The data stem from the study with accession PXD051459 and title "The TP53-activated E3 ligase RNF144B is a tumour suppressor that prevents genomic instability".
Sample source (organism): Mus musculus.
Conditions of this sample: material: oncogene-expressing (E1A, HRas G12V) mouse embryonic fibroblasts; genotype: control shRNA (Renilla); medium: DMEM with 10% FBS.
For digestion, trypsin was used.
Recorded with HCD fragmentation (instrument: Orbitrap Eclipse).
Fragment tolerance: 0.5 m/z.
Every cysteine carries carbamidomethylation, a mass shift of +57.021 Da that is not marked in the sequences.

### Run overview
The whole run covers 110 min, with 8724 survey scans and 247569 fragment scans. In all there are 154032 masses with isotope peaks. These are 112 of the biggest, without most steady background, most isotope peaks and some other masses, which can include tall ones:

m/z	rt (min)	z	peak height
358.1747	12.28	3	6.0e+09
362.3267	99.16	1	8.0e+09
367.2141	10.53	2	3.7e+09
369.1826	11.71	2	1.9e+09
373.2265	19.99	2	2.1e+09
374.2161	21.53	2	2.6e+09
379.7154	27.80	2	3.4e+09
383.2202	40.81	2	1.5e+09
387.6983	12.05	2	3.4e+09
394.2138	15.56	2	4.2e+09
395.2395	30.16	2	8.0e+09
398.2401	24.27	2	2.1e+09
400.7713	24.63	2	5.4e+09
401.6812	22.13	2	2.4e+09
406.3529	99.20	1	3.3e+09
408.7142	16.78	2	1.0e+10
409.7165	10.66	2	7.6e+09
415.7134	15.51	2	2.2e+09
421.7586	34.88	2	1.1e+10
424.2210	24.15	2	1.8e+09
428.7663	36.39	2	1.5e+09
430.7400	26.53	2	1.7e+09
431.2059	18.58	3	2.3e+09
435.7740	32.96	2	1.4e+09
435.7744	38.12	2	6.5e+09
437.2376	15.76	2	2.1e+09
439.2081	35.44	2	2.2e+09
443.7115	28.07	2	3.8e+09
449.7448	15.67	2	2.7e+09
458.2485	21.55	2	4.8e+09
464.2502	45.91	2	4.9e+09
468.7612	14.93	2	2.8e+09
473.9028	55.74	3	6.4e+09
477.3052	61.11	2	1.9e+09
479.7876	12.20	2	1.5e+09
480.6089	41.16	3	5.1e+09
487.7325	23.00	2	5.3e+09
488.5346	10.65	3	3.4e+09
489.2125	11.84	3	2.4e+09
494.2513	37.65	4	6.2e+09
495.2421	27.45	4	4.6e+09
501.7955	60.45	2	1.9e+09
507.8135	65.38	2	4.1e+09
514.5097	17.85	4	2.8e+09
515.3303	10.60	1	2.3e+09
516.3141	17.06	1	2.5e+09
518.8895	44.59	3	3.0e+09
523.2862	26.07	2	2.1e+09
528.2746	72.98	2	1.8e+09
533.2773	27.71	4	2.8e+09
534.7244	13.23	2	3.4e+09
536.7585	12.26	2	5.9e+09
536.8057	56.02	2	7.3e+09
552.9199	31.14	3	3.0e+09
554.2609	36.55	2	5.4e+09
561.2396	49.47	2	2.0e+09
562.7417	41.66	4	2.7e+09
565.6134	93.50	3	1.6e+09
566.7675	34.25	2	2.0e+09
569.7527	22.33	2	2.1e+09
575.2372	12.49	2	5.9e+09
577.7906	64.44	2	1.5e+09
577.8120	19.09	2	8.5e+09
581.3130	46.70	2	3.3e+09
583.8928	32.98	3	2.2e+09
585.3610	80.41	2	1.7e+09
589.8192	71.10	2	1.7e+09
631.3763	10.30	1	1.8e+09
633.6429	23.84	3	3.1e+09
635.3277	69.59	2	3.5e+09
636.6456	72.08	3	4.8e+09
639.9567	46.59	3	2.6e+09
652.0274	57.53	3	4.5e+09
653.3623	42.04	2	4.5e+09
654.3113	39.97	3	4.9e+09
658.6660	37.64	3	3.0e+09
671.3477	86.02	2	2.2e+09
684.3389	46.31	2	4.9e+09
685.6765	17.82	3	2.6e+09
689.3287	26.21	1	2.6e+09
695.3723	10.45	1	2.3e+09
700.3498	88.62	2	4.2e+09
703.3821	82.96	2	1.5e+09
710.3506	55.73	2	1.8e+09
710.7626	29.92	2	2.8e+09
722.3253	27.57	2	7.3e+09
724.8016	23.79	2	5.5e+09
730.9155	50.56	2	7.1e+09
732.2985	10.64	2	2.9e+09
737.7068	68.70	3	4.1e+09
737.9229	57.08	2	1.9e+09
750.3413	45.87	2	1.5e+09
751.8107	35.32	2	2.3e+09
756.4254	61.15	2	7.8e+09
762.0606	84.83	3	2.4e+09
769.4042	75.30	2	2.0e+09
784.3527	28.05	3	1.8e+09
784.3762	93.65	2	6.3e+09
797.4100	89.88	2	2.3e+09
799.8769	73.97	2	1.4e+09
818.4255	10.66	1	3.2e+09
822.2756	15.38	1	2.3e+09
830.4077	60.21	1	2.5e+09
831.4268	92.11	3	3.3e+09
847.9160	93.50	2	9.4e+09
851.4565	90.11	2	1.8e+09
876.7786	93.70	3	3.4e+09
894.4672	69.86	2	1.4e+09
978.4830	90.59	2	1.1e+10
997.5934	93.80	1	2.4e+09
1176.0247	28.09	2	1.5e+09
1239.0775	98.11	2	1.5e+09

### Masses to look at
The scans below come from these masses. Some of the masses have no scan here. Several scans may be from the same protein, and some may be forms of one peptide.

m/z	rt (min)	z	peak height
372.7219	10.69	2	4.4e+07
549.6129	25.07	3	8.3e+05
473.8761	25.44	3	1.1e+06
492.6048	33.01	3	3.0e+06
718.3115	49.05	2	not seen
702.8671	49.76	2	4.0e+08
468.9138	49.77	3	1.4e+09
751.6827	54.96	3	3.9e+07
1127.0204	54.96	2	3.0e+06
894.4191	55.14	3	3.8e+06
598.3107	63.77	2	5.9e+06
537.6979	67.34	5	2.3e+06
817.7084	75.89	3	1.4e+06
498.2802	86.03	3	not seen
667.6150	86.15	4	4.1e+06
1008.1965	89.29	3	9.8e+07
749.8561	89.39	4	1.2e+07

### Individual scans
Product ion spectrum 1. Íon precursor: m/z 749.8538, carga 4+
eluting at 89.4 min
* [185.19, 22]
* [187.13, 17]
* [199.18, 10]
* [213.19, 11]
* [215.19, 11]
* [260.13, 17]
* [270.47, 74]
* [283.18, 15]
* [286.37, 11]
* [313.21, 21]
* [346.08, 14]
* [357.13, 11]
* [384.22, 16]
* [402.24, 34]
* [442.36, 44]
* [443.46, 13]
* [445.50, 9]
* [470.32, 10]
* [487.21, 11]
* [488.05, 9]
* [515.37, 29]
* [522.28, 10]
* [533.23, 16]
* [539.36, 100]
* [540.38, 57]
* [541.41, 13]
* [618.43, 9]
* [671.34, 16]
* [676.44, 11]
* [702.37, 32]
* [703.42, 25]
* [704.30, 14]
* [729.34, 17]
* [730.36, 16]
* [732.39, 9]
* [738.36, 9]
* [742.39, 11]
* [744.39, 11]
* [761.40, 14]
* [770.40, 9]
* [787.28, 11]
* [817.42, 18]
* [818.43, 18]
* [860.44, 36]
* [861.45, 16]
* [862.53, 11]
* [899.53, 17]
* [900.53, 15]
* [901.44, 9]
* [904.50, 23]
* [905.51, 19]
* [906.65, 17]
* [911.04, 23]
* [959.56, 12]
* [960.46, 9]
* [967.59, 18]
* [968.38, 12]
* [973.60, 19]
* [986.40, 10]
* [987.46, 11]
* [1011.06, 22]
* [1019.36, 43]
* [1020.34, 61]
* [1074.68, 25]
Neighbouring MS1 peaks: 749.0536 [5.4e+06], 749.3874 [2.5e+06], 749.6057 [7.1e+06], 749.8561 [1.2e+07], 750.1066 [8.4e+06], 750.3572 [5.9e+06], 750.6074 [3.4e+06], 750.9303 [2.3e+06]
Proposed peptide: SGDAAIVDMVPGKPMCVESFSDYPPLGR selected as M+1 (long shot)
Source protein: Elongation factor 1-alpha 1 (Eef1a1, P10126), if the peptide is right
Peak labels:
* [185.19, 22] n/a
* [187.13, 17] n/a
* [199.18, 10] n/a
* [213.19, 11] n/a
* [215.19, 11] y(2)-NH3
* [260.13, 17] b(3)
* [270.47, 74] y(5)^2
* [283.18, 15] n/a
* [286.37, 11] n/a
* [313.21, 21] n/a
* [346.08, 14] n/a
* [357.13, 11] n/a
* [384.22, 16] b(5)-H2O
* [402.24, 34] b(5)
* [442.36, 44] y(4)
* [443.46, 13] y(4) M+1
* [445.50, 9] n/a
* [470.32, 10] n/a
* [487.21, 11] n/a
* [488.05, 9] n/a
* [515.37, 29] b(6)
* [522.28, 10] n/a
* [533.23, 16] n/a
* [539.36, 100] y(5)
* [540.38, 57] n/a
* [541.41, 13] n/a
* [618.43, 9] n/a
* [671.34, 16] n/a
* [676.44, 11] n/a
* [702.37, 32] y(6)
* [703.42, 25] n/a
* [704.30, 14] n/a
* [729.34, 17] b(8)
* [730.36, 16] n/a
* [732.39, 9] n/a
* [738.36, 9] n/a
* [742.39, 11] n/a
* [744.39, 11] n/a
* [761.40, 14] n/a
* [770.40, 9] n/a
* [787.28, 11] n/a
* [817.42, 18] y(7)
* [818.43, 18] n/a
* [860.44, 36] b(9)
* [861.45, 16] b(9) M+1
* [862.53, 11] n/a
* [899.53, 17] n/a
* [900.53, 15] n/a
* [901.44, 9] n/a
* [904.50, 23] y(8)
* [905.51, 19] n/a
* [906.65, 17] n/a
* [911.04, 23] n/a
* [959.56, 12] b(10)
* [960.46, 9] n/a
* [967.59, 18] n/a
* [968.38, 12] n/a
* [973.60, 19] n/a
* [986.40, 10] n/a
* [987.46, 11] n/a
* [1011.06, 22] n/a
* [1019.36, 43] y(18)^2
* [1020.34, 61] n/a
* [1074.68, 25] n/a

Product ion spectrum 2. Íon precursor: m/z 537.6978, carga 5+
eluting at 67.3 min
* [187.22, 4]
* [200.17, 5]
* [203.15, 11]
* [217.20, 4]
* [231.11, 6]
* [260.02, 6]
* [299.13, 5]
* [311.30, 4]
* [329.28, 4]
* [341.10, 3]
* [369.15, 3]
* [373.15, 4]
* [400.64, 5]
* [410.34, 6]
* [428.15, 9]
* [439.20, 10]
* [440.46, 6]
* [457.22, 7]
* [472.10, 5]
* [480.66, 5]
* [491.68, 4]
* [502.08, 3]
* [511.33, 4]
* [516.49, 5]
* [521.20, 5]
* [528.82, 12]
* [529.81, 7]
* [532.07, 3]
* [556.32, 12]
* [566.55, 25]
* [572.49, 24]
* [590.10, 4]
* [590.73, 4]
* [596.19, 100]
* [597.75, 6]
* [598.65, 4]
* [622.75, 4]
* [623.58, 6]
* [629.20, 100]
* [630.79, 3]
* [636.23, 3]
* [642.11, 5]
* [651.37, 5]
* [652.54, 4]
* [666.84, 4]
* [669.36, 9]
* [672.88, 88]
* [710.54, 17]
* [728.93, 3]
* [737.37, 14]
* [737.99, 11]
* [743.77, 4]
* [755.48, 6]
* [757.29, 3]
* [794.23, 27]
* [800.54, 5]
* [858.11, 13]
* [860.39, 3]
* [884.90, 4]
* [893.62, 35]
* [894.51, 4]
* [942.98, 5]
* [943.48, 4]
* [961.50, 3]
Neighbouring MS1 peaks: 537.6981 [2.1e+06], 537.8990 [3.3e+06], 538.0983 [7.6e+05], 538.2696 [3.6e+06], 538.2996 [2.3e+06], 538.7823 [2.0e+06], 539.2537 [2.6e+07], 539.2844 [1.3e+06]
Proposed peptide: QSVAAVLMVAQLTQRPVHICHVAR (very likely)
Source protein: Multifunctional protein CAD (Cad, B2RQC6)
Peak labels:
* [187.22, 4] n/a
* [200.17, 5] n/a
* [203.15, 11] n/a
* [217.20, 4] n/a
* [231.11, 6] n/a
* [260.02, 6] n/a
* [299.13, 5] n/a
* [311.30, 4] n/a
* [329.28, 4] n/a
* [341.10, 3] n/a
* [369.15, 3] n/a
* [373.15, 4] n/a
* [400.64, 5] n/a
* [410.34, 6] n/a
* [428.15, 9] n/a
* [439.20, 10] b(5)-H2O
* [440.46, 6] n/a
* [457.22, 7] b(5)
* [472.10, 5] n/a
* [480.66, 5] n/a
* [491.68, 4] n/a
* [502.08, 3] n/a
* [511.33, 4] n/a
* [516.49, 5] n/a
* [521.20, 5] n/a
* [528.82, 12] n/a
* [529.81, 7] n/a
* [532.07, 3] n/a
* [556.32, 12] b(6)
* [566.55, 25] y(14)-H2O^3
* [572.49, 24] y(14)^3
* [590.10, 4] n/a
* [590.73, 4] n/a
* [596.19, 100] y(15)^3
* [597.75, 6] n/a
* [598.65, 4] n/a
* [622.75, 4] n/a
* [623.58, 6] n/a
* [629.20, 100] y(16)^3
* [630.79, 3] n/a
* [636.23, 3] n/a
* [642.11, 5] n/a
* [651.37, 5] b(7)-H2O
* [652.54, 4] n/a
* [666.84, 4] n/a
* [669.36, 9] b(7)
* [672.88, 88] y(17)^3
* [710.54, 17] y(18)^3
* [728.93, 3] n/a
* [737.37, 14] y(12)^2 or y(6)-H2O
* [737.99, 11] n/a
* [743.77, 4] n/a
* [755.48, 6] y(6)
* [757.29, 3] n/a
* [794.23, 27] y(13)^2
* [800.54, 5] b(8)
* [858.11, 13] y(14)^2
* [860.39, 3] n/a
* [884.90, 4] n/a
* [893.62, 35] y(15)^2
* [894.51, 4] n/a
* [942.98, 5] y(16)^2
* [943.48, 4] n/a
* [961.50, 3] n/a

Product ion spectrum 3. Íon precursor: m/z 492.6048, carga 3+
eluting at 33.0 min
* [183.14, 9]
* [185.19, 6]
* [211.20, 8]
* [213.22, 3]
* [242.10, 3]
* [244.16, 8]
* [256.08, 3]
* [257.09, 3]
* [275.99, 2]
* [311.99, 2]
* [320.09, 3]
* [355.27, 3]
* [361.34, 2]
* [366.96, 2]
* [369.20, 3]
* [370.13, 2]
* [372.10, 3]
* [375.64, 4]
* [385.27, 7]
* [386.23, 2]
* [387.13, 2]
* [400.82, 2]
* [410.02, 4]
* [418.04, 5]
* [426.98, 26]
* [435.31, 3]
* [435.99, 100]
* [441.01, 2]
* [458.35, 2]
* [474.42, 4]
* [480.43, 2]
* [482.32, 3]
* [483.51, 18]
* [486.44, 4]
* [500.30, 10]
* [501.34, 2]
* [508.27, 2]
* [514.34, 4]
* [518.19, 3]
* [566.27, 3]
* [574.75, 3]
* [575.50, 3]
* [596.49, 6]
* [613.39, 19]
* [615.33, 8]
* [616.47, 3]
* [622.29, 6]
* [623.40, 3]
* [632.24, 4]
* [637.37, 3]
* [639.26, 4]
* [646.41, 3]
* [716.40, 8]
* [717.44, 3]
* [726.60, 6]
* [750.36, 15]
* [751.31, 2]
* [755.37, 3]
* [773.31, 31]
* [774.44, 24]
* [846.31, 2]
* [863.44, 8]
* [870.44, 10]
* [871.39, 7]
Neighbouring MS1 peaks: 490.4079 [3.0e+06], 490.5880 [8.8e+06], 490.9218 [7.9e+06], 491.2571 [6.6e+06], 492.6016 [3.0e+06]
Proposed peptide: ALNHADQLLQQPK (near certain)
Source protein: CCR4-NOT transcription complex subunit 10 (Cnot10, Q8BH15)
Peak labels:
* [183.14, 9] n/a
* [185.19, 6] b(2)
* [211.20, 8] n/a
* [213.22, 3] n/a
* [242.10, 3] n/a
* [244.16, 8] y(2)
* [256.08, 3] n/a
* [257.09, 3] n/a
* [275.99, 2] n/a
* [311.99, 2] n/a
* [320.09, 3] n/a
* [355.27, 3] n/a
* [361.34, 2] n/a
* [366.96, 2] n/a
* [369.20, 3] n/a
* [370.13, 2] n/a
* [372.10, 3] n/a
* [375.64, 4] b(7)^2
* [385.27, 7] n/a
* [386.23, 2] n/a
* [387.13, 2] n/a
* [400.82, 2] n/a
* [410.02, 4] n/a
* [418.04, 5] n/a
* [426.98, 26] n/a
* [435.31, 3] n/a
* [435.99, 100] n/a
* [441.01, 2] n/a
* [458.35, 2] n/a
* [474.42, 4] n/a
* [480.43, 2] n/a
* [482.32, 3] y(4)-H2O
* [483.51, 18] n/a
* [486.44, 4] n/a
* [500.30, 10] y(4)
* [501.34, 2] y(4) M+1
* [508.27, 2] n/a
* [514.34, 4] n/a
* [518.19, 3] n/a
* [566.27, 3] n/a
* [574.75, 3] n/a
* [575.50, 3] n/a
* [596.49, 6] n/a
* [613.39, 19] y(5)
* [615.33, 8] n/a
* [616.47, 3] n/a
* [622.29, 6] b(6)
* [623.40, 3] b(6) M+1
* [632.24, 4] n/a
* [637.37, 3] n/a
* [639.26, 4] n/a
* [646.41, 3] y(11)^2
* [716.40, 8] n/a
* [717.44, 3] n/a
* [726.60, 6] n/a
* [750.36, 15] b(7)
* [751.31, 2] b(7) M+1
* [755.37, 3] n/a
* [773.31, 31] n/a
* [774.44, 24] n/a
* [846.31, 2] n/a
* [863.44, 8] b(8)
* [870.44, 10] n/a
* [871.39, 7] n/a

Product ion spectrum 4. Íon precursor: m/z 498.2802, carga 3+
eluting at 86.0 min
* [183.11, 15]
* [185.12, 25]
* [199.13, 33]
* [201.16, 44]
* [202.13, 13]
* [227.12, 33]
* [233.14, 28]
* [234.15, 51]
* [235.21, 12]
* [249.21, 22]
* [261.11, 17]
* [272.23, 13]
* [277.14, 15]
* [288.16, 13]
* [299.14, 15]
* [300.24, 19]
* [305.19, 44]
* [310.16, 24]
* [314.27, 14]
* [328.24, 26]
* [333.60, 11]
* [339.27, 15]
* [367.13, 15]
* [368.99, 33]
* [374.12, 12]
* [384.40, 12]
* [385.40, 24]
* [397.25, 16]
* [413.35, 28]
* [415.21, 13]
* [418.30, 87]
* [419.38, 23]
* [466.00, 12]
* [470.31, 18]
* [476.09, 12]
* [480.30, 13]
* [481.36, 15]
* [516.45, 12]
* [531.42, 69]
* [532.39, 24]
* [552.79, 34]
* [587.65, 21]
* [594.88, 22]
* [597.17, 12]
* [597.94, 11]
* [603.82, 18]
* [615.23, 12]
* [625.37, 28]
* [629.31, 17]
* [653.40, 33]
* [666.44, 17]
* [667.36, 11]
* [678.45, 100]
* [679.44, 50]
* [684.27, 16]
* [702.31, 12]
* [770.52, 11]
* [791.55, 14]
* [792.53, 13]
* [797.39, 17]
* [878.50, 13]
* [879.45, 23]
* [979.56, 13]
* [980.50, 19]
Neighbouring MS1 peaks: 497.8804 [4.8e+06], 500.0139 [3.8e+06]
Proposed peptide: SLSPETSLFIIASK (near certain)
Source protein: Glucose-6-phosphate isomerase (Gpi, P06745)
Peak labels:
* [183.11, 15] b(2)-H2O
* [185.12, 25] n/a
* [199.13, 33] n/a
* [201.16, 44] b(2)
* [202.13, 13] n/a
* [227.12, 33] n/a
* [233.14, 28] n/a
* [234.15, 51] y(2)
* [235.21, 12] n/a
* [249.21, 22] n/a
* [261.11, 17] n/a
* [272.23, 13] n/a
* [277.14, 15] n/a
* [288.16, 13] b(3)
* [299.14, 15] n/a
* [300.24, 19] n/a
* [305.19, 44] y(3)
* [310.16, 24] n/a
* [314.27, 14] n/a
* [328.24, 26] n/a
* [333.60, 11] n/a
* [339.27, 15] n/a
* [367.13, 15] n/a
* [368.99, 33] n/a
* [374.12, 12] n/a
* [384.40, 12] n/a
* [385.40, 24] n/a
* [397.25, 16] n/a
* [413.35, 28] n/a
* [415.21, 13] n/a
* [418.30, 87] y(4)
* [419.38, 23] y(4) M+1
* [466.00, 12] n/a
* [470.31, 18] n/a
* [476.09, 12] n/a
* [480.30, 13] n/a
* [481.36, 15] n/a
* [516.45, 12] n/a
* [531.42, 69] y(5)
* [532.39, 24] y(5) M+1
* [552.79, 34] n/a
* [587.65, 21] n/a
* [594.88, 22] n/a
* [597.17, 12] n/a
* [597.94, 11] n/a
* [603.82, 18] n/a
* [615.23, 12] b(6)
* [625.37, 28] n/a
* [629.31, 17] n/a
* [653.40, 33] n/a
* [666.44, 17] n/a
* [667.36, 11] n/a
* [678.45, 100] y(6)
* [679.44, 50] y(6) M+1
* [684.27, 16] n/a
* [702.31, 12] b(7)
* [770.52, 11] n/a
* [791.55, 14] y(7)
* [792.53, 13] n/a
* [797.39, 17] b(8)-H2O
* [878.50, 13] y(8)
* [879.45, 23] n/a
* [979.56, 13] y(9)
* [980.50, 19] n/a

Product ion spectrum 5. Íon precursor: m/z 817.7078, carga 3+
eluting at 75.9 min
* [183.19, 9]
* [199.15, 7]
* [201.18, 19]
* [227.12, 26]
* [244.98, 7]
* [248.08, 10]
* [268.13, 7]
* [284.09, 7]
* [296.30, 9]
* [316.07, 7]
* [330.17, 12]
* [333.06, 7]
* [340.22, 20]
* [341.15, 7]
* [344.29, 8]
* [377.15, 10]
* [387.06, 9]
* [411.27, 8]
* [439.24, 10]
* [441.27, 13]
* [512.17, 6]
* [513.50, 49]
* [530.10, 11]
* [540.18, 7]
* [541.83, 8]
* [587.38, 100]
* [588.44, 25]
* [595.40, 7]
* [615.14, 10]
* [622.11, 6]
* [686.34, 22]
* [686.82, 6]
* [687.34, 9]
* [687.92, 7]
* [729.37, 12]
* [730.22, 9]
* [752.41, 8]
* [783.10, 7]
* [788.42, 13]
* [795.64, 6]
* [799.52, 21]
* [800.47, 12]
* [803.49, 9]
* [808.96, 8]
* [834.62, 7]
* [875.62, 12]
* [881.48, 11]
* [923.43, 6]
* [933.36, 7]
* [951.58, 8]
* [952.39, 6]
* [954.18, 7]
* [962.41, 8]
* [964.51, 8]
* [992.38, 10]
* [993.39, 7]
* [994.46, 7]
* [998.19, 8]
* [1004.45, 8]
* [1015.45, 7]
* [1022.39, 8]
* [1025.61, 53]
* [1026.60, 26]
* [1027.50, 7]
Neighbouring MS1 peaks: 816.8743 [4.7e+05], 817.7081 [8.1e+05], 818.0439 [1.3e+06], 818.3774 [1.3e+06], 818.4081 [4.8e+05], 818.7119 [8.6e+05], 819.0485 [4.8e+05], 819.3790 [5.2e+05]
Proposed peptide: TVEAEEEYAEDCPELVPIETK (near certain)
Source protein: Zinc-regulated GTPase metalloprotein activator 1 (Zng1, Q8VEH6)
Peak labels:
* [183.19, 9] b(2)-H2O
* [199.15, 7] n/a
* [201.18, 19] b(2)
* [227.12, 26] n/a
* [244.98, 7] n/a
* [248.08, 10] y(2)
* [268.13, 7] n/a
* [284.09, 7] n/a
* [296.30, 9] n/a
* [316.07, 7] n/a
* [330.17, 12] b(3)
* [333.06, 7] n/a
* [340.22, 20] n/a
* [341.15, 7] n/a
* [344.29, 8] n/a
* [377.15, 10] y(3)
* [387.06, 9] n/a
* [411.27, 8] n/a
* [439.24, 10] n/a
* [441.27, 13] n/a
* [512.17, 6] n/a
* [513.50, 49] y(9)^2
* [530.10, 11] b(5)
* [540.18, 7] n/a
* [541.83, 8] n/a
* [587.38, 100] y(5)
* [588.44, 25] y(5) M+1
* [595.40, 7] n/a
* [615.14, 10] n/a
* [622.11, 6] n/a
* [686.34, 22] y(6)
* [686.82, 6] n/a
* [687.34, 9] n/a
* [687.92, 7] n/a
* [729.37, 12] n/a
* [730.22, 9] n/a
* [752.41, 8] n/a
* [783.10, 7] n/a
* [788.42, 13] b(7)
* [795.64, 6] n/a
* [799.52, 21] y(7)
* [800.47, 12] y(7) M+1
* [803.49, 9] n/a
* [808.96, 8] n/a
* [834.62, 7] n/a
* [875.62, 12] n/a
* [881.48, 11] n/a
* [923.43, 6] n/a
* [933.36, 7] n/a
* [951.58, 8] b(8)
* [952.39, 6] n/a
* [954.18, 7] n/a
* [962.41, 8] n/a
* [964.51, 8] n/a
* [992.38, 10] n/a
* [993.39, 7] n/a
* [994.46, 7] a(9)
* [998.19, 8] n/a
* [1004.45, 8] b(9)-H2O
* [1015.45, 7] n/a
* [1022.39, 8] b(9)
* [1025.61, 53] y(9)
* [1026.60, 26] y(9) M+1
* [1027.50, 7] n/a

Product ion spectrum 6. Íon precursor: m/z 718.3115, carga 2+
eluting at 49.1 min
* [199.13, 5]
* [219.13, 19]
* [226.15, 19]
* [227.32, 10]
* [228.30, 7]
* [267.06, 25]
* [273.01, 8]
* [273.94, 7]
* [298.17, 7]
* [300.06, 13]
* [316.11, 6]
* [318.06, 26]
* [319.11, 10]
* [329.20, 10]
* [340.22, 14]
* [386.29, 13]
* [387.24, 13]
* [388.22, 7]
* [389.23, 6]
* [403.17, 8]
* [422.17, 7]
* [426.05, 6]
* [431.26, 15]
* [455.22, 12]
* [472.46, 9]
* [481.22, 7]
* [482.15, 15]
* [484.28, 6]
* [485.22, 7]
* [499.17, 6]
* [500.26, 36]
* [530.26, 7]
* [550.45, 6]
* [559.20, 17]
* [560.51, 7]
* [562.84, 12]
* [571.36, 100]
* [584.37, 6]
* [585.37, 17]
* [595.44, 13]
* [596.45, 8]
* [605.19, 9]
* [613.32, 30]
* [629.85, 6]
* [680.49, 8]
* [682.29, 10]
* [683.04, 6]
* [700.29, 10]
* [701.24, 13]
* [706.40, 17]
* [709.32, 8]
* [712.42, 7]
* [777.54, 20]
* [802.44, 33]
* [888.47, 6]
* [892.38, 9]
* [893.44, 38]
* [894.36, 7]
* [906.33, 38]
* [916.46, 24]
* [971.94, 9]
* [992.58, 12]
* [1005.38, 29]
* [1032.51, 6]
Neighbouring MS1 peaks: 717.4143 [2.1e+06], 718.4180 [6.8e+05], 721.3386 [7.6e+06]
Proposed peptide: DSDLVEAFHCDK (near certain)
Source protein: Cell cycle checkpoint protein RAD1 (Rad1, Q9QWZ1)
Peak labels:
* [199.13, 5] n/a
* [219.13, 19] n/a
* [226.15, 19] n/a
* [227.32, 10] n/a
* [228.30, 7] n/a
* [267.06, 25] n/a
* [273.01, 8] n/a
* [273.94, 7] n/a
* [298.17, 7] n/a
* [300.06, 13] b(3)-H2O
* [316.11, 6] n/a
* [318.06, 26] b(3)
* [319.11, 10] n/a
* [329.20, 10] n/a
* [340.22, 14] n/a
* [386.29, 13] n/a
* [387.24, 13] n/a
* [388.22, 7] n/a
* [389.23, 6] n/a
* [403.17, 8] a(4)
* [422.17, 7] y(3)
* [426.05, 6] n/a
* [431.26, 15] b(4)
* [455.22, 12] n/a
* [472.46, 9] n/a
* [481.22, 7] n/a
* [482.15, 15] n/a
* [484.28, 6] n/a
* [485.22, 7] n/a
* [499.17, 6] n/a
* [500.26, 36] n/a
* [530.26, 7] b(5)
* [550.45, 6] n/a
* [559.20, 17] y(4)
* [560.51, 7] n/a
* [562.84, 12] n/a
* [571.36, 100] n/a
* [584.37, 6] n/a
* [585.37, 17] n/a
* [595.44, 13] n/a
* [596.45, 8] n/a
* [605.19, 9] n/a
* [613.32, 30] n/a
* [629.85, 6] n/a
* [680.49, 8] n/a
* [682.29, 10] n/a
* [683.04, 6] n/a
* [700.29, 10] n/a
* [701.24, 13] n/a
* [706.40, 17] y(5)
* [709.32, 8] parent-H2O^2
* [712.42, 7] b(7)-H2O
* [777.54, 20] n/a
* [802.44, 33] n/a
* [888.47, 6] y(7)-H2O
* [892.38, 9] n/a
* [893.44, 38] n/a
* [894.36, 7] n/a
* [906.33, 38] y(7)
* [916.46, 24] n/a
* [971.94, 9] n/a
* [992.58, 12] n/a
* [1005.38, 29] y(8)
* [1032.51, 6] n/a

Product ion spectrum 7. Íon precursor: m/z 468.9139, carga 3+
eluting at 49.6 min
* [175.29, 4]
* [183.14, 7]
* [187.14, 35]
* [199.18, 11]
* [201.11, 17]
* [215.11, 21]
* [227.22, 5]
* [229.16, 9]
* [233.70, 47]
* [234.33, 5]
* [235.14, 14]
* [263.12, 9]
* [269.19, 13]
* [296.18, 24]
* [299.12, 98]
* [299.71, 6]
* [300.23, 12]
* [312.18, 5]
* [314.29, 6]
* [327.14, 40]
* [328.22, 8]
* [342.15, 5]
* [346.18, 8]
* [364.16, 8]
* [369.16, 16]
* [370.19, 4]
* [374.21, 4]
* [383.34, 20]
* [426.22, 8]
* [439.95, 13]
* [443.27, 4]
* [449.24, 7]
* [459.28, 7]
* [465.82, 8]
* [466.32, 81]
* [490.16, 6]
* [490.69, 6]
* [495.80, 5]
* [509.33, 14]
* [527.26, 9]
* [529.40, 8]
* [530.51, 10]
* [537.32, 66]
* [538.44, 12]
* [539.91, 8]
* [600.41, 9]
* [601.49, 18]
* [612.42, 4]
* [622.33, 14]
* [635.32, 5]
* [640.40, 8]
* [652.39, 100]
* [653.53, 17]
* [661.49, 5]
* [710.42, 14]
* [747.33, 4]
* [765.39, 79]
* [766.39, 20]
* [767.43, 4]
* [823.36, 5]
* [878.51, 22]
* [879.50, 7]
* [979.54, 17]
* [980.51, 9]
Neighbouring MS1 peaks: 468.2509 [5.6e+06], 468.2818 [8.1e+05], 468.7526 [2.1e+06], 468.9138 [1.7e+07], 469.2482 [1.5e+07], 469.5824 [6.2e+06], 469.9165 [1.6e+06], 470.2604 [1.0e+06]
Proposed peptide: YYVTIIDAPGHR (near certain)
Source protein: Elongation factor 1-alpha 1 (Eef1a1, P10126)
Peak labels:
* [175.29, 4] n/a
* [183.14, 7] n/a
* [187.14, 35] n/a
* [199.18, 11] n/a
* [201.11, 17] n/a
* [215.11, 21] n/a
* [227.22, 5] n/a
* [229.16, 9] n/a
* [233.70, 47] y(4)^2
* [234.33, 5] n/a
* [235.14, 14] n/a
* [263.12, 9] n/a
* [269.19, 13] y(5)^2
* [296.18, 24] n/a
* [299.12, 98] a(2)
* [299.71, 6] n/a
* [300.23, 12] n/a
* [312.18, 5] y(2)
* [314.29, 6] n/a
* [327.14, 40] b(2)
* [328.22, 8] n/a
* [342.15, 5] n/a
* [346.18, 8] n/a
* [364.16, 8] n/a
* [369.16, 16] y(3)
* [370.19, 4] y(3) M+1
* [374.21, 4] y(7)-H2O^2
* [383.34, 20] y(7)^2
* [426.22, 8] b(3)
* [439.95, 13] y(8)^2
* [443.27, 4] n/a
* [449.24, 7] y(4)-NH3
* [459.28, 7] n/a
* [465.82, 8] n/a
* [466.32, 81] y(4)
* [490.16, 6] n/a
* [490.69, 6] n/a
* [495.80, 5] n/a
* [509.33, 14] b(4)-H2O
* [527.26, 9] b(4)
* [529.40, 8] n/a
* [530.51, 10] n/a
* [537.32, 66] y(5)
* [538.44, 12] y(5) M+1
* [539.91, 8] y(10)^2
* [600.41, 9] n/a
* [601.49, 18] n/a
* [612.42, 4] n/a
* [622.33, 14] b(5)-H2O
* [635.32, 5] y(6)-NH3
* [640.40, 8] b(5)
* [652.39, 100] y(6)
* [653.53, 17] y(6) M+1
* [661.49, 5] n/a
* [710.42, 14] n/a
* [747.33, 4] n/a
* [765.39, 79] y(7)
* [766.39, 20] y(7) M+1
* [767.43, 4] n/a
* [823.36, 5] n/a
* [878.51, 22] y(8)
* [879.50, 7] y(8) M+1
* [979.54, 17] y(9)
* [980.51, 9] y(9) M+1

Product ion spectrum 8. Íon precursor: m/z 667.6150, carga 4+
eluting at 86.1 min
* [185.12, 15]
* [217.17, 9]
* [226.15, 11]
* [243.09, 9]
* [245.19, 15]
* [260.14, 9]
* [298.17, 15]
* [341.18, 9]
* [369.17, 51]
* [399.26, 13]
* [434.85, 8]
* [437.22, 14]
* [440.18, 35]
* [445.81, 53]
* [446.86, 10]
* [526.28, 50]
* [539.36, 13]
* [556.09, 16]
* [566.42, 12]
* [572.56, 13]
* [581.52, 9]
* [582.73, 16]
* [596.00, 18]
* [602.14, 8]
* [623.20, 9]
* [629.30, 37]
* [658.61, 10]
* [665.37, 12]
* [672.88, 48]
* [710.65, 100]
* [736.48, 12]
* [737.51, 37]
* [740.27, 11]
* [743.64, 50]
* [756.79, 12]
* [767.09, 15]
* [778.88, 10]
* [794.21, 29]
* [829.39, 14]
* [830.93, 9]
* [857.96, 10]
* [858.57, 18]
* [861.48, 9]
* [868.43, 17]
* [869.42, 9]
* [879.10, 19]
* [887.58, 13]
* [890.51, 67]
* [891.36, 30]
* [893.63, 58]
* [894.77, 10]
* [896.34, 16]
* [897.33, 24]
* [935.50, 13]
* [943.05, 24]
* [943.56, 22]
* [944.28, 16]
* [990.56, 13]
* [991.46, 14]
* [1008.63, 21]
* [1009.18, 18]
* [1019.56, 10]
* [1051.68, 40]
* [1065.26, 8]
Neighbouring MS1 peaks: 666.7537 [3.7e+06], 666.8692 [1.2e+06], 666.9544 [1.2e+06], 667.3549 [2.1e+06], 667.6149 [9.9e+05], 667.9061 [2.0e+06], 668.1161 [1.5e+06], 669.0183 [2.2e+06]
Compared with scan 2, the neutral mass is about 17.02 Da lighter. Recurring here: scan 2's y(13)^2, y(14)^2, y(14)^3, y(15)^2, y(16)^2, y(16)^3, y(17)^3 and y(18)^3. Shifted by that mass: scan 2's b(5) to 440.18, b(6) to 539.36.
Proposed peptide: (pyro)-QSVAAVLMVAQLTQRPVHICHVAR (near certain)
Source protein: Multifunctional protein CAD (Cad, B2RQC6)
Peak labels:
* [185.12, 15] n/a
* [217.17, 9] n/a
* [226.15, 11] n/a
* [243.09, 9] n/a
* [245.19, 15] n/a
* [260.14, 9] n/a
* [298.17, 15] b(3)
* [341.18, 9] n/a
* [369.17, 51] b(4)
* [399.26, 13] n/a
* [434.85, 8] n/a
* [437.22, 14] n/a
* [440.18, 35] b(5)
* [445.81, 53] n/a
* [446.86, 10] n/a
* [526.28, 50] n/a
* [539.36, 13] b(6)
* [556.09, 16] n/a
* [566.42, 12] n/a
* [572.56, 13] y(14)^3
* [581.52, 9] n/a
* [582.73, 16] n/a
* [596.00, 18] n/a
* [602.14, 8] n/a
* [623.20, 9] n/a
* [629.30, 37] y(16)^3
* [658.61, 10] n/a
* [665.37, 12] n/a
* [672.88, 48] y(17)^3
* [710.65, 100] y(18)^3
* [736.48, 12] n/a
* [737.51, 37] y(12)^2
* [740.27, 11] n/a
* [743.64, 50] y(19)^3
* [756.79, 12] n/a
* [767.09, 15] n/a
* [778.88, 10] n/a
* [794.21, 29] y(13)^2
* [829.39, 14] n/a
* [830.93, 9] n/a
* [857.96, 10] y(14)^2
* [858.57, 18] n/a
* [861.48, 9] n/a
* [868.43, 17] n/a
* [869.42, 9] n/a
* [879.10, 19] n/a
* [887.58, 13] n/a
* [890.51, 67] n/a
* [891.36, 30] n/a
* [893.63, 58] y(15)^2
* [894.77, 10] n/a
* [896.34, 16] n/a
* [897.33, 24] n/a
* [935.50, 13] b(10)-H2O
* [943.05, 24] y(16)^2
* [943.56, 22] n/a
* [944.28, 16] n/a
* [990.56, 13] n/a
* [991.46, 14] y(8)
* [1008.63, 21] y(17)^2
* [1009.18, 18] n/a
* [1019.56, 10] n/a
* [1051.68, 40] n/a
* [1065.26, 8] y(18)^2

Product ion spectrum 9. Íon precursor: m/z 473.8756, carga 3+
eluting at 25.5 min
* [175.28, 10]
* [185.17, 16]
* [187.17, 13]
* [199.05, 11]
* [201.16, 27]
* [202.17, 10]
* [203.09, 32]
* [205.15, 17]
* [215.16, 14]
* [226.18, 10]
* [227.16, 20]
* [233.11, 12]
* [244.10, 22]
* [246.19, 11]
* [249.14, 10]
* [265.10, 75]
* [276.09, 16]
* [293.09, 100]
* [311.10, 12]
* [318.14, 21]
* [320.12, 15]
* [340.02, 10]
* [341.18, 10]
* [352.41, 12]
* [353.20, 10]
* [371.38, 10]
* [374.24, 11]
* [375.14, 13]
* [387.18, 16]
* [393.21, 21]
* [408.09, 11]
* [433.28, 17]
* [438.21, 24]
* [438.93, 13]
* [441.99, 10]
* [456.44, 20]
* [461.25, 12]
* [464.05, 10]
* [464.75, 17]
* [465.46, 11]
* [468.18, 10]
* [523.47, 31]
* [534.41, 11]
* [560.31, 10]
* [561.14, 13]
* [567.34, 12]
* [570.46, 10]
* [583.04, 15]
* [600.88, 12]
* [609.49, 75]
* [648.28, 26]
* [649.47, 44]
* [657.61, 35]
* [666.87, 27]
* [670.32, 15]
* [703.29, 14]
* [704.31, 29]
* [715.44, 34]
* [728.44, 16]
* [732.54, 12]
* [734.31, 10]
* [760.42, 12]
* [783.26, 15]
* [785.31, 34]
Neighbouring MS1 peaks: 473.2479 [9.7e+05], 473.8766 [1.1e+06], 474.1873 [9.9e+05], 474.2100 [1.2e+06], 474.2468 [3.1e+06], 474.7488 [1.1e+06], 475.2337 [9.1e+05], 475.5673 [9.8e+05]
Proposed peptide: SDGDFLHNTN(deam)GNK (very likely)
Source protein: Ceramide transfer protein (Cert1, Q9EQG9)
Peak labels:
* [175.28, 10] n/a
* [185.17, 16] n/a
* [187.17, 13] n/a
* [199.05, 11] n/a
* [201.16, 27] n/a
* [202.17, 10] n/a
* [203.09, 32] b(2)
* [205.15, 17] n/a
* [215.16, 14] n/a
* [226.18, 10] n/a
* [227.16, 20] n/a
* [233.11, 12] n/a
* [244.10, 22] y(2)-NH3
* [246.19, 11] n/a
* [249.14, 10] n/a
* [265.10, 75] n/a
* [276.09, 16] n/a
* [293.09, 100] n/a
* [311.10, 12] n/a
* [318.14, 21] y(3)
* [320.12, 15] n/a
* [340.02, 10] n/a
* [341.18, 10] n/a
* [352.41, 12] n/a
* [353.20, 10] n/a
* [371.38, 10] n/a
* [374.24, 11] n/a
* [375.14, 13] b(4)
* [387.18, 16] n/a
* [393.21, 21] y(7)^2
* [408.09, 11] n/a
* [433.28, 17] y(4)
* [438.21, 24] n/a
* [438.93, 13] n/a
* [441.99, 10] n/a
* [456.44, 20] n/a
* [461.25, 12] n/a
* [464.05, 10] n/a
* [464.75, 17] n/a
* [465.46, 11] n/a
* [468.18, 10] n/a
* [523.47, 31] y(9)^2
* [534.41, 11] n/a
* [560.31, 10] n/a
* [561.14, 13] n/a
* [567.34, 12] n/a
* [570.46, 10] n/a
* [583.04, 15] n/a
* [600.88, 12] n/a
* [609.49, 75] y(11)^2
* [648.28, 26] y(6)
* [649.47, 44] n/a
* [657.61, 35] n/a
* [666.87, 27] y(12)^2
* [670.32, 15] n/a
* [703.29, 14] n/a
* [704.31, 29] n/a
* [715.44, 34] n/a
* [728.44, 16] n/a
* [732.54, 12] n/a
* [734.31, 10] n/a
* [760.42, 12] n/a
* [783.26, 15] n/a
* [785.31, 34] y(7)

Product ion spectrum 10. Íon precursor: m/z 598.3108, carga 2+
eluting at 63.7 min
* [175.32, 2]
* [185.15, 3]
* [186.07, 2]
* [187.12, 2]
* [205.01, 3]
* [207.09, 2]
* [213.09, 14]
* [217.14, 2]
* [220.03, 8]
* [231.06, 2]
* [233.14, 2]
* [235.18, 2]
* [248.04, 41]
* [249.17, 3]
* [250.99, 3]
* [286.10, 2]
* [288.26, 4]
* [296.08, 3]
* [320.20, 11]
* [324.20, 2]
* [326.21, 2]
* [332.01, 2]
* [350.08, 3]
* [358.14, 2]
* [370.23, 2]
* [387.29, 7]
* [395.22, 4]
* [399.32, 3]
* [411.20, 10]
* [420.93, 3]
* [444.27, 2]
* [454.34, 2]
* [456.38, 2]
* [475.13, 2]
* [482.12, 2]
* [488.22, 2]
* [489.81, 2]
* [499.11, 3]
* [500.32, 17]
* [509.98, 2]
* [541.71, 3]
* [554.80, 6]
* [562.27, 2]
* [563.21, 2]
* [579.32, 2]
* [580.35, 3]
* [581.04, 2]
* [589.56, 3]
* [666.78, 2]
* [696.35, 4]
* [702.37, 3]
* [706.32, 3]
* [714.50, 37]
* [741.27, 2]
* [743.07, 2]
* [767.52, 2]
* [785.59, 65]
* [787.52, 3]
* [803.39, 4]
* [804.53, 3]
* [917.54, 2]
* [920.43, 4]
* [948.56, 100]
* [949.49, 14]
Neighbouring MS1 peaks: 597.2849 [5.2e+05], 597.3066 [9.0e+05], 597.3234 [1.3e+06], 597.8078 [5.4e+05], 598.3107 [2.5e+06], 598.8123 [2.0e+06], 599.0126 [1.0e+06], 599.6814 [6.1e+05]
Proposed peptide: SCYADVIVLR (near certain)
Source protein: Multifunctional protein CAD (Cad, B2RQC6)
Peak labels:
* [175.32, 2] n/a
* [185.15, 3] n/a
* [186.07, 2] n/a
* [187.12, 2] n/a
* [205.01, 3] n/a
* [207.09, 2] n/a
* [213.09, 14] n/a
* [217.14, 2] n/a
* [220.03, 8] a(2)
* [231.06, 2] n/a
* [233.14, 2] n/a
* [235.18, 2] n/a
* [248.04, 41] b(2)
* [249.17, 3] n/a
* [250.99, 3] n/a
* [286.10, 2] n/a
* [288.26, 4] y(2)
* [296.08, 3] n/a
* [320.20, 11] n/a
* [324.20, 2] n/a
* [326.21, 2] n/a
* [332.01, 2] n/a
* [350.08, 3] n/a
* [358.14, 2] n/a
* [370.23, 2] n/a
* [387.29, 7] y(3)
* [395.22, 4] n/a
* [399.32, 3] n/a
* [411.20, 10] b(3)
* [420.93, 3] n/a
* [444.27, 2] n/a
* [454.34, 2] n/a
* [456.38, 2] n/a
* [475.13, 2] n/a
* [482.12, 2] b(4)
* [488.22, 2] n/a
* [489.81, 2] n/a
* [499.11, 3] n/a
* [500.32, 17] y(4)
* [509.98, 2] n/a
* [541.71, 3] n/a
* [554.80, 6] y(9)^2
* [562.27, 2] n/a
* [563.21, 2] n/a
* [579.32, 2] b(5)-H2O
* [580.35, 3] n/a
* [581.04, 2] n/a
* [589.56, 3] n/a
* [666.78, 2] n/a
* [696.35, 4] b(6)
* [702.37, 3] n/a
* [706.32, 3] n/a
* [714.50, 37] y(6)
* [741.27, 2] n/a
* [743.07, 2] n/a
* [767.52, 2] y(7)-H2O
* [785.59, 65] y(7)
* [787.52, 3] n/a
* [803.39, 4] n/a
* [804.53, 3] n/a
* [917.54, 2] n/a
* [920.43, 4] n/a
* [948.56, 100] y(8)
* [949.49, 14] y(8) M+1

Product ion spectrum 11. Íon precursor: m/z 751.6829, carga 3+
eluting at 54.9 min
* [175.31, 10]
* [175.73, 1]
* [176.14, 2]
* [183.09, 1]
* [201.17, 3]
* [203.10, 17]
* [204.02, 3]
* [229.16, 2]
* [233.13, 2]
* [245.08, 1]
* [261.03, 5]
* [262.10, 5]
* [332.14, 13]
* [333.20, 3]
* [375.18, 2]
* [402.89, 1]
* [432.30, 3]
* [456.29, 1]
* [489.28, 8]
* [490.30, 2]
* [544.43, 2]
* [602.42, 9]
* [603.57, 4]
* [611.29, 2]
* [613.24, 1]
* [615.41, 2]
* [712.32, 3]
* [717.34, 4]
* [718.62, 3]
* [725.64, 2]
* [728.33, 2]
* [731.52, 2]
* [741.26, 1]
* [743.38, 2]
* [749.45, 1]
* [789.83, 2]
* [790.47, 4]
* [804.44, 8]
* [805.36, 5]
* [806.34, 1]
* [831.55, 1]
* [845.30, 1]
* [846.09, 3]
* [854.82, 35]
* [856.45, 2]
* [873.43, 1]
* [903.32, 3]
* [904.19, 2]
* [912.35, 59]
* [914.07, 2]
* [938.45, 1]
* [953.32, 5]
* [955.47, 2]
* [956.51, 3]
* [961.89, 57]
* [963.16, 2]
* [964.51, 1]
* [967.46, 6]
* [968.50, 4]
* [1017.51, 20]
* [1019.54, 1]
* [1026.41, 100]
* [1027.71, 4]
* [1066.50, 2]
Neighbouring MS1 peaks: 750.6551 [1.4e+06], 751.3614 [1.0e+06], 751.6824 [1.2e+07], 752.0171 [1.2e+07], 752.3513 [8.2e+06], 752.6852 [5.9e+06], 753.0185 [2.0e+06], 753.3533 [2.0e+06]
Proposed peptide: AMEVDERPTEQYSDIGGLDK (near certain)
Source protein: 26S proteasome regulatory subunit 6A (Psmc3, O88685)
Peak labels:
* [175.31, 10] n/a
* [175.73, 1] n/a
* [176.14, 2] n/a
* [183.09, 1] n/a
* [201.17, 3] n/a
* [203.10, 17] b(2)
* [204.02, 3] n/a
* [229.16, 2] n/a
* [233.13, 2] n/a
* [245.08, 1] n/a
* [261.03, 5] n/a
* [262.10, 5] y(2)
* [332.14, 13] b(3)
* [333.20, 3] n/a
* [375.18, 2] n/a
* [402.89, 1] n/a
* [432.30, 3] y(4)
* [456.29, 1] n/a
* [489.28, 8] y(5)
* [490.30, 2] y(5) M+1
* [544.43, 2] n/a
* [602.42, 9] y(6)
* [603.57, 4] y(6) M+1
* [611.29, 2] n/a
* [613.24, 1] n/a
* [615.41, 2] n/a
* [712.32, 3] y(13)^2
* [717.34, 4] y(7)
* [718.62, 3] n/a
* [725.64, 2] n/a
* [728.33, 2] n/a
* [731.52, 2] n/a
* [741.26, 1] n/a
* [743.38, 2] n/a
* [749.45, 1] n/a
* [789.83, 2] y(14)^2
* [790.47, 4] n/a
* [804.44, 8] y(8)
* [805.36, 5] y(8) M+1
* [806.34, 1] n/a
* [831.55, 1] n/a
* [845.30, 1] n/a
* [846.09, 3] n/a
* [854.82, 35] y(15)^2
* [856.45, 2] n/a
* [873.43, 1] n/a
* [903.32, 3] n/a
* [904.19, 2] n/a
* [912.35, 59] y(16)^2
* [914.07, 2] n/a
* [938.45, 1] n/a
* [953.32, 5] n/a
* [955.47, 2] n/a
* [956.51, 3] n/a
* [961.89, 57] y(17)^2
* [963.16, 2] n/a
* [964.51, 1] n/a
* [967.46, 6] y(9)
* [968.50, 4] y(9) M+1
* [1017.51, 20] n/a
* [1019.54, 1] n/a
* [1026.41, 100] y(18)^2
* [1027.71, 4] n/a
* [1066.50, 2] n/a

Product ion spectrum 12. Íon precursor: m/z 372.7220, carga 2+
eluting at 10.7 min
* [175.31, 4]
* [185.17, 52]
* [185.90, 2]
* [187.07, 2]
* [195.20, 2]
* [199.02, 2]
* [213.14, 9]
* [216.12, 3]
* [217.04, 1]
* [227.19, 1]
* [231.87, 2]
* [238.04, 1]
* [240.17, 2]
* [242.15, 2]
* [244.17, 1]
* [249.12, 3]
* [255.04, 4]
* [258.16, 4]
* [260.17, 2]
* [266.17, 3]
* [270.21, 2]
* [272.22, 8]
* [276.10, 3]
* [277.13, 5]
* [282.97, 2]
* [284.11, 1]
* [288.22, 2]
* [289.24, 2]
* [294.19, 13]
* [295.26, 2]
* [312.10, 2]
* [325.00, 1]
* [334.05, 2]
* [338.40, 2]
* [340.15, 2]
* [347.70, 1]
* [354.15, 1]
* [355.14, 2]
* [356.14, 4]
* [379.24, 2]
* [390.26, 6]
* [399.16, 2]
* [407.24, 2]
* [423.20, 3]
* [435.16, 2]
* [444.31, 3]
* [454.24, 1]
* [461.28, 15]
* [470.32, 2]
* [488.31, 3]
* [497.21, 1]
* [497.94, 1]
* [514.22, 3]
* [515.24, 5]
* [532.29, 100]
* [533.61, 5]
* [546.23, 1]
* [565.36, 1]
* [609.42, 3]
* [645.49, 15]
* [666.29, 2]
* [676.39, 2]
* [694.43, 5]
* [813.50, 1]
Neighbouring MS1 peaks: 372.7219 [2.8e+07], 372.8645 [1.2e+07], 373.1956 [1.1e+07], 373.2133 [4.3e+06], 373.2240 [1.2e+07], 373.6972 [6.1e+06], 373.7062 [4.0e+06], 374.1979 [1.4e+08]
Proposed peptide: VIAATNR (likely); VLAATNR (long shot)
These differ only by I and L, which have the same mass.
Source protein: 26S proteasome regulatory subunit 6A (Psmc3, O88685) (or a close relative)
Peak labels for the leading candidate:
* [175.31, 4] n/a
* [185.17, 52] a(2)
* [185.90, 2] n/a
* [187.07, 2] n/a
* [195.20, 2] b(2)-H2O
* [199.02, 2] n/a
* [213.14, 9] b(2)
* [216.12, 3] n/a
* [217.04, 1] n/a
* [227.19, 1] n/a
* [231.87, 2] n/a
* [238.04, 1] n/a
* [240.17, 2] n/a
* [242.15, 2] n/a
* [244.17, 1] n/a
* [249.12, 3] n/a
* [255.04, 4] n/a
* [258.16, 4] n/a
* [260.17, 2] n/a
* [266.17, 3] b(3)-H2O
* [270.21, 2] n/a
* [272.22, 8] y(2)-NH3
* [276.10, 3] n/a
* [277.13, 5] n/a
* [282.97, 2] n/a
* [284.11, 1] n/a
* [288.22, 2] n/a
* [289.24, 2] y(2)
* [294.19, 13] n/a
* [295.26, 2] n/a
* [312.10, 2] n/a
* [325.00, 1] n/a
* [334.05, 2] n/a
* [338.40, 2] n/a
* [340.15, 2] n/a
* [347.70, 1] n/a
* [354.15, 1] n/a
* [355.14, 2] n/a
* [356.14, 4] n/a
* [379.24, 2] n/a
* [390.26, 6] y(3)
* [399.16, 2] n/a
* [407.24, 2] n/a
* [423.20, 3] n/a
* [435.16, 2] n/a
* [444.31, 3] y(4)-NH3
* [454.24, 1] n/a
* [461.28, 15] y(4)
* [470.32, 2] n/a
* [488.31, 3] n/a
* [497.21, 1] n/a
* [497.94, 1] n/a
* [514.22, 3] y(5)-H2O
* [515.24, 5] y(5)-NH3
* [532.29, 100] y(5)
* [533.61, 5] n/a
* [546.23, 1] n/a
* [565.36, 1] n/a
* [609.42, 3] n/a
* [645.49, 15] y(6)
* [666.29, 2] n/a
* [676.39, 2] n/a
* [694.43, 5] n/a
* [813.50, 1] n/a

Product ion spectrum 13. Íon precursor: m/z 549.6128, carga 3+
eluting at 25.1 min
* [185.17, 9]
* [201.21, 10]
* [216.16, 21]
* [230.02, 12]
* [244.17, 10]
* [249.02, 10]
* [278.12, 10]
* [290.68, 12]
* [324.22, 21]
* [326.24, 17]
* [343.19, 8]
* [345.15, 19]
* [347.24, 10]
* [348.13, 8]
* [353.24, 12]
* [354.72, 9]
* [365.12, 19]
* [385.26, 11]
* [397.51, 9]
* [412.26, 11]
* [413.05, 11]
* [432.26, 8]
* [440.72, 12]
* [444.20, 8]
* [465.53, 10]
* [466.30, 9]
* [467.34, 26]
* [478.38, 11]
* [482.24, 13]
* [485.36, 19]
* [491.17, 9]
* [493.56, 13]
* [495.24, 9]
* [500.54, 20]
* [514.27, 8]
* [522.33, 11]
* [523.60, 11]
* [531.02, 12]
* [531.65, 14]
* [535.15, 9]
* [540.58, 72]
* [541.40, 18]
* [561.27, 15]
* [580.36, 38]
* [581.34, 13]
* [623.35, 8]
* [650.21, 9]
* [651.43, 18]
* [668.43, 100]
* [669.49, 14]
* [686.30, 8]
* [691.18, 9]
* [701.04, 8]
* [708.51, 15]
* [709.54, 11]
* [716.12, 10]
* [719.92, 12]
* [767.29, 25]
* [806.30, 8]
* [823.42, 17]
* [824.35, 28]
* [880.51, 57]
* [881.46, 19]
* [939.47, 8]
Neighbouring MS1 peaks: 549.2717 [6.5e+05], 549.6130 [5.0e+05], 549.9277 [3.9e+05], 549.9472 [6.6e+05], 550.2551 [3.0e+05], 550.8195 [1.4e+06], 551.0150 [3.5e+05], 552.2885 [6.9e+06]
Proposed peptide: RPVINAGDGVGEHPTQ (near certain)
Source protein: Multifunctional protein CAD (Cad, B2RQC6)
Peak labels:
* [185.17, 9] n/a
* [201.21, 10] n/a
* [216.16, 21] n/a
* [230.02, 12] n/a
* [244.17, 10] n/a
* [249.02, 10] n/a
* [278.12, 10] n/a
* [290.68, 12] b(5)^2
* [324.22, 21] n/a
* [326.24, 17] b(6)^2
* [343.19, 8] n/a
* [345.15, 19] y(3)
* [347.24, 10] n/a
* [348.13, 8] n/a
* [353.24, 12] b(3)
* [354.72, 9] b(7)^2
* [365.12, 19] n/a
* [385.26, 11] n/a
* [397.51, 9] n/a
* [412.26, 11] b(8)^2
* [413.05, 11] n/a
* [432.26, 8] n/a
* [440.72, 12] b(9)^2
* [444.20, 8] n/a
* [465.53, 10] n/a
* [466.30, 9] n/a
* [467.34, 26] n/a
* [478.38, 11] n/a
* [482.24, 13] y(4)
* [485.36, 19] n/a
* [491.17, 9] n/a
* [493.56, 13] n/a
* [495.24, 9] n/a
* [500.54, 20] n/a
* [514.27, 8] n/a
* [522.33, 11] n/a
* [523.60, 11] n/a
* [531.02, 12] n/a
* [531.65, 14] n/a
* [535.15, 9] n/a
* [540.58, 72] n/a
* [541.40, 18] n/a
* [561.27, 15] n/a
* [580.36, 38] b(5)
* [581.34, 13] b(5) M+1
* [623.35, 8] a(6)
* [650.21, 9] n/a
* [651.43, 18] b(6)
* [668.43, 100] y(6)
* [669.49, 14] y(6) M+1
* [686.30, 8] n/a
* [691.18, 9] n/a
* [701.04, 8] n/a
* [708.51, 15] b(7)
* [709.54, 11] n/a
* [716.12, 10] n/a
* [719.92, 12] n/a
* [767.29, 25] y(7)
* [806.30, 8] n/a
* [823.42, 17] b(8)
* [824.35, 28] y(8)
* [880.51, 57] b(9)
* [881.46, 19] b(9) M+1
* [939.47, 8] y(9)

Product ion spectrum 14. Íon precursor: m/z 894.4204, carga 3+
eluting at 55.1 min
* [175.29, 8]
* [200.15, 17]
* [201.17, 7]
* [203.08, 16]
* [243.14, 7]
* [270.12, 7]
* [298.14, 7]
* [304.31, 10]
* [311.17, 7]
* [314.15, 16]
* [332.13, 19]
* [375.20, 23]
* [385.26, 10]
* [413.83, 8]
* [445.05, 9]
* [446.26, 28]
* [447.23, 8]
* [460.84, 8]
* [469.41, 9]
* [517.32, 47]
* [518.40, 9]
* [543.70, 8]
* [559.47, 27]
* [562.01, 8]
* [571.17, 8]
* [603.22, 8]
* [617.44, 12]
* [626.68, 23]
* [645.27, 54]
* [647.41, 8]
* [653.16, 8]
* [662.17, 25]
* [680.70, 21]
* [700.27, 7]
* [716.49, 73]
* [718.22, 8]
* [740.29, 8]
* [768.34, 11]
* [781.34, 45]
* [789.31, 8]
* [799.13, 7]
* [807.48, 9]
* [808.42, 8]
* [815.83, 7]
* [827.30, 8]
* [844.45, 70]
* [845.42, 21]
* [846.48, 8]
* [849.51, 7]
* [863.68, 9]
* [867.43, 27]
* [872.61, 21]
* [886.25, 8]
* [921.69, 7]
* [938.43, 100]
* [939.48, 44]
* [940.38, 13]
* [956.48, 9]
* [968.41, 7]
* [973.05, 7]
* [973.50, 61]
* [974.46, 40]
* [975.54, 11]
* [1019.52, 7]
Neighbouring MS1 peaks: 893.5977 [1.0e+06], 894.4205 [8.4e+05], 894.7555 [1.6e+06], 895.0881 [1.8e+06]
Proposed peptide: MAEIGEHVAPSEAAN(deam)SLEQAQAAAER (likely); MAEIGEHVAPSEAANSLEQ(deam)AQAAAER (long shot)
Same sequence; the site is what is uncertain.
Source protein: Multifunctional protein CAD (Cad, B2RQC6)
Peak labels for the leading candidate:
* [175.29, 8] n/a
* [200.15, 17] n/a
* [201.17, 7] n/a
* [203.08, 16] b(2)
* [243.14, 7] n/a
* [270.12, 7] n/a
* [298.14, 7] n/a
* [304.31, 10] y(2)
* [311.17, 7] n/a
* [314.15, 16] b(3)-H2O
* [332.13, 19] b(3)
* [375.20, 23] y(3)
* [385.26, 10] n/a
* [413.83, 8] n/a
* [445.05, 9] n/a
* [446.26, 28] y(4)
* [447.23, 8] y(4) M+1
* [460.84, 8] n/a
* [469.41, 9] n/a
* [517.32, 47] y(5)
* [518.40, 9] n/a
* [543.70, 8] y(10)^2
* [559.47, 27] n/a
* [562.01, 8] b(11)^2
* [571.17, 8] n/a
* [603.22, 8] n/a
* [617.44, 12] n/a
* [626.68, 23] n/a
* [645.27, 54] y(6)
* [647.41, 8] n/a
* [653.16, 8] n/a
* [662.17, 25] b(13)^2
* [680.70, 21] y(13)^2
* [700.27, 7] n/a
* [716.49, 73] n/a
* [718.22, 8] n/a
* [740.29, 8] n/a
* [768.34, 11] b(7)
* [781.34, 45] n/a
* [789.31, 8] b(16)-H2O^2
* [799.13, 7] n/a
* [807.48, 9] n/a
* [808.42, 8] n/a
* [815.83, 7] n/a
* [827.30, 8] n/a
* [844.45, 70] y(8)
* [845.42, 21] y(8) M+1
* [846.48, 8] n/a
* [849.51, 7] n/a
* [863.68, 9] n/a
* [867.43, 27] b(8)
* [872.61, 21] y(17)^2
* [886.25, 8] n/a
* [921.69, 7] n/a
* [938.43, 100] b(9)
* [939.48, 44] b(9) M+1
* [940.38, 13] n/a
* [956.48, 9] y(9)-NH3
* [968.41, 7] n/a
* [973.05, 7] n/a
* [973.50, 61] y(9)
* [974.46, 40] y(9) M+1
* [975.54, 11] n/a
* [1019.52, 7] n/a

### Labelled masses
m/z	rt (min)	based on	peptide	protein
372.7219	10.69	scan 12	VIAATNR (I or L uncertain)	Psmc3 (or a close relative)
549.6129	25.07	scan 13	RPVINAGDGVGEHPTQ	Cad
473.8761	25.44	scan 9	SDGDFLHNTN(deam)GNK	Cert1
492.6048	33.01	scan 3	ALNHADQLLQQPK	Cnot10
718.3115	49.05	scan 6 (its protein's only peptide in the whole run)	DSDLVEAFHCDK	Rad1 (rests on one peptide)
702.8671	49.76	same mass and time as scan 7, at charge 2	YYVTIIDAPGHR	Eef1a1
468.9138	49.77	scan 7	YYVTIIDAPGHR	Eef1a1
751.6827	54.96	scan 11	AMEVDERPTEQYSDIGGLDK	Psmc3
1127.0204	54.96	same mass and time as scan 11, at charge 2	AMEVDERPTEQYSDIGGLDK	Psmc3
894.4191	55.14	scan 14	MAEIGEHVAPSEAAN(deam)SLEQAQAAAER (site uncertain)	Cad
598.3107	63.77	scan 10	SCYADVIVLR	Cad
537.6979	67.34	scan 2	QSVAAVLMVAQLTQRPVHICHVAR	Cad
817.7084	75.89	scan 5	TVEAEEEYAEDCPELVPIETK	Zng1
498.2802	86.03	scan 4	SLSPETSLFIIASK	Gpi
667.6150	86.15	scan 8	(pyro)-QSVAAVLMVAQLTQRPVHICHVAR	Cad
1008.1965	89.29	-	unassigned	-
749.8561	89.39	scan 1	SGDAAIVDMVPGKPMCVESFSDYPPLGR selected as M+1 (only a guess)	Eef1a1, if the peptide is right

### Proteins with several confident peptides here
- Scans 2, 8, 10, 13 and 14: 4 peptides of Multifunctional protein CAD (Cad, B2RQC6). These scans cover residues 522-547, 1594-1617, 2015-2024 and 2040-2055 of its 2225 residues.
- Scans 11 and 12: 2 peptides of 26S proteasome regulatory subunit 6A (Psmc3, O88685). These scans cover residues 177-196 and 331-337 of its 442 residues. 1 of the peptides could also come from a close relative.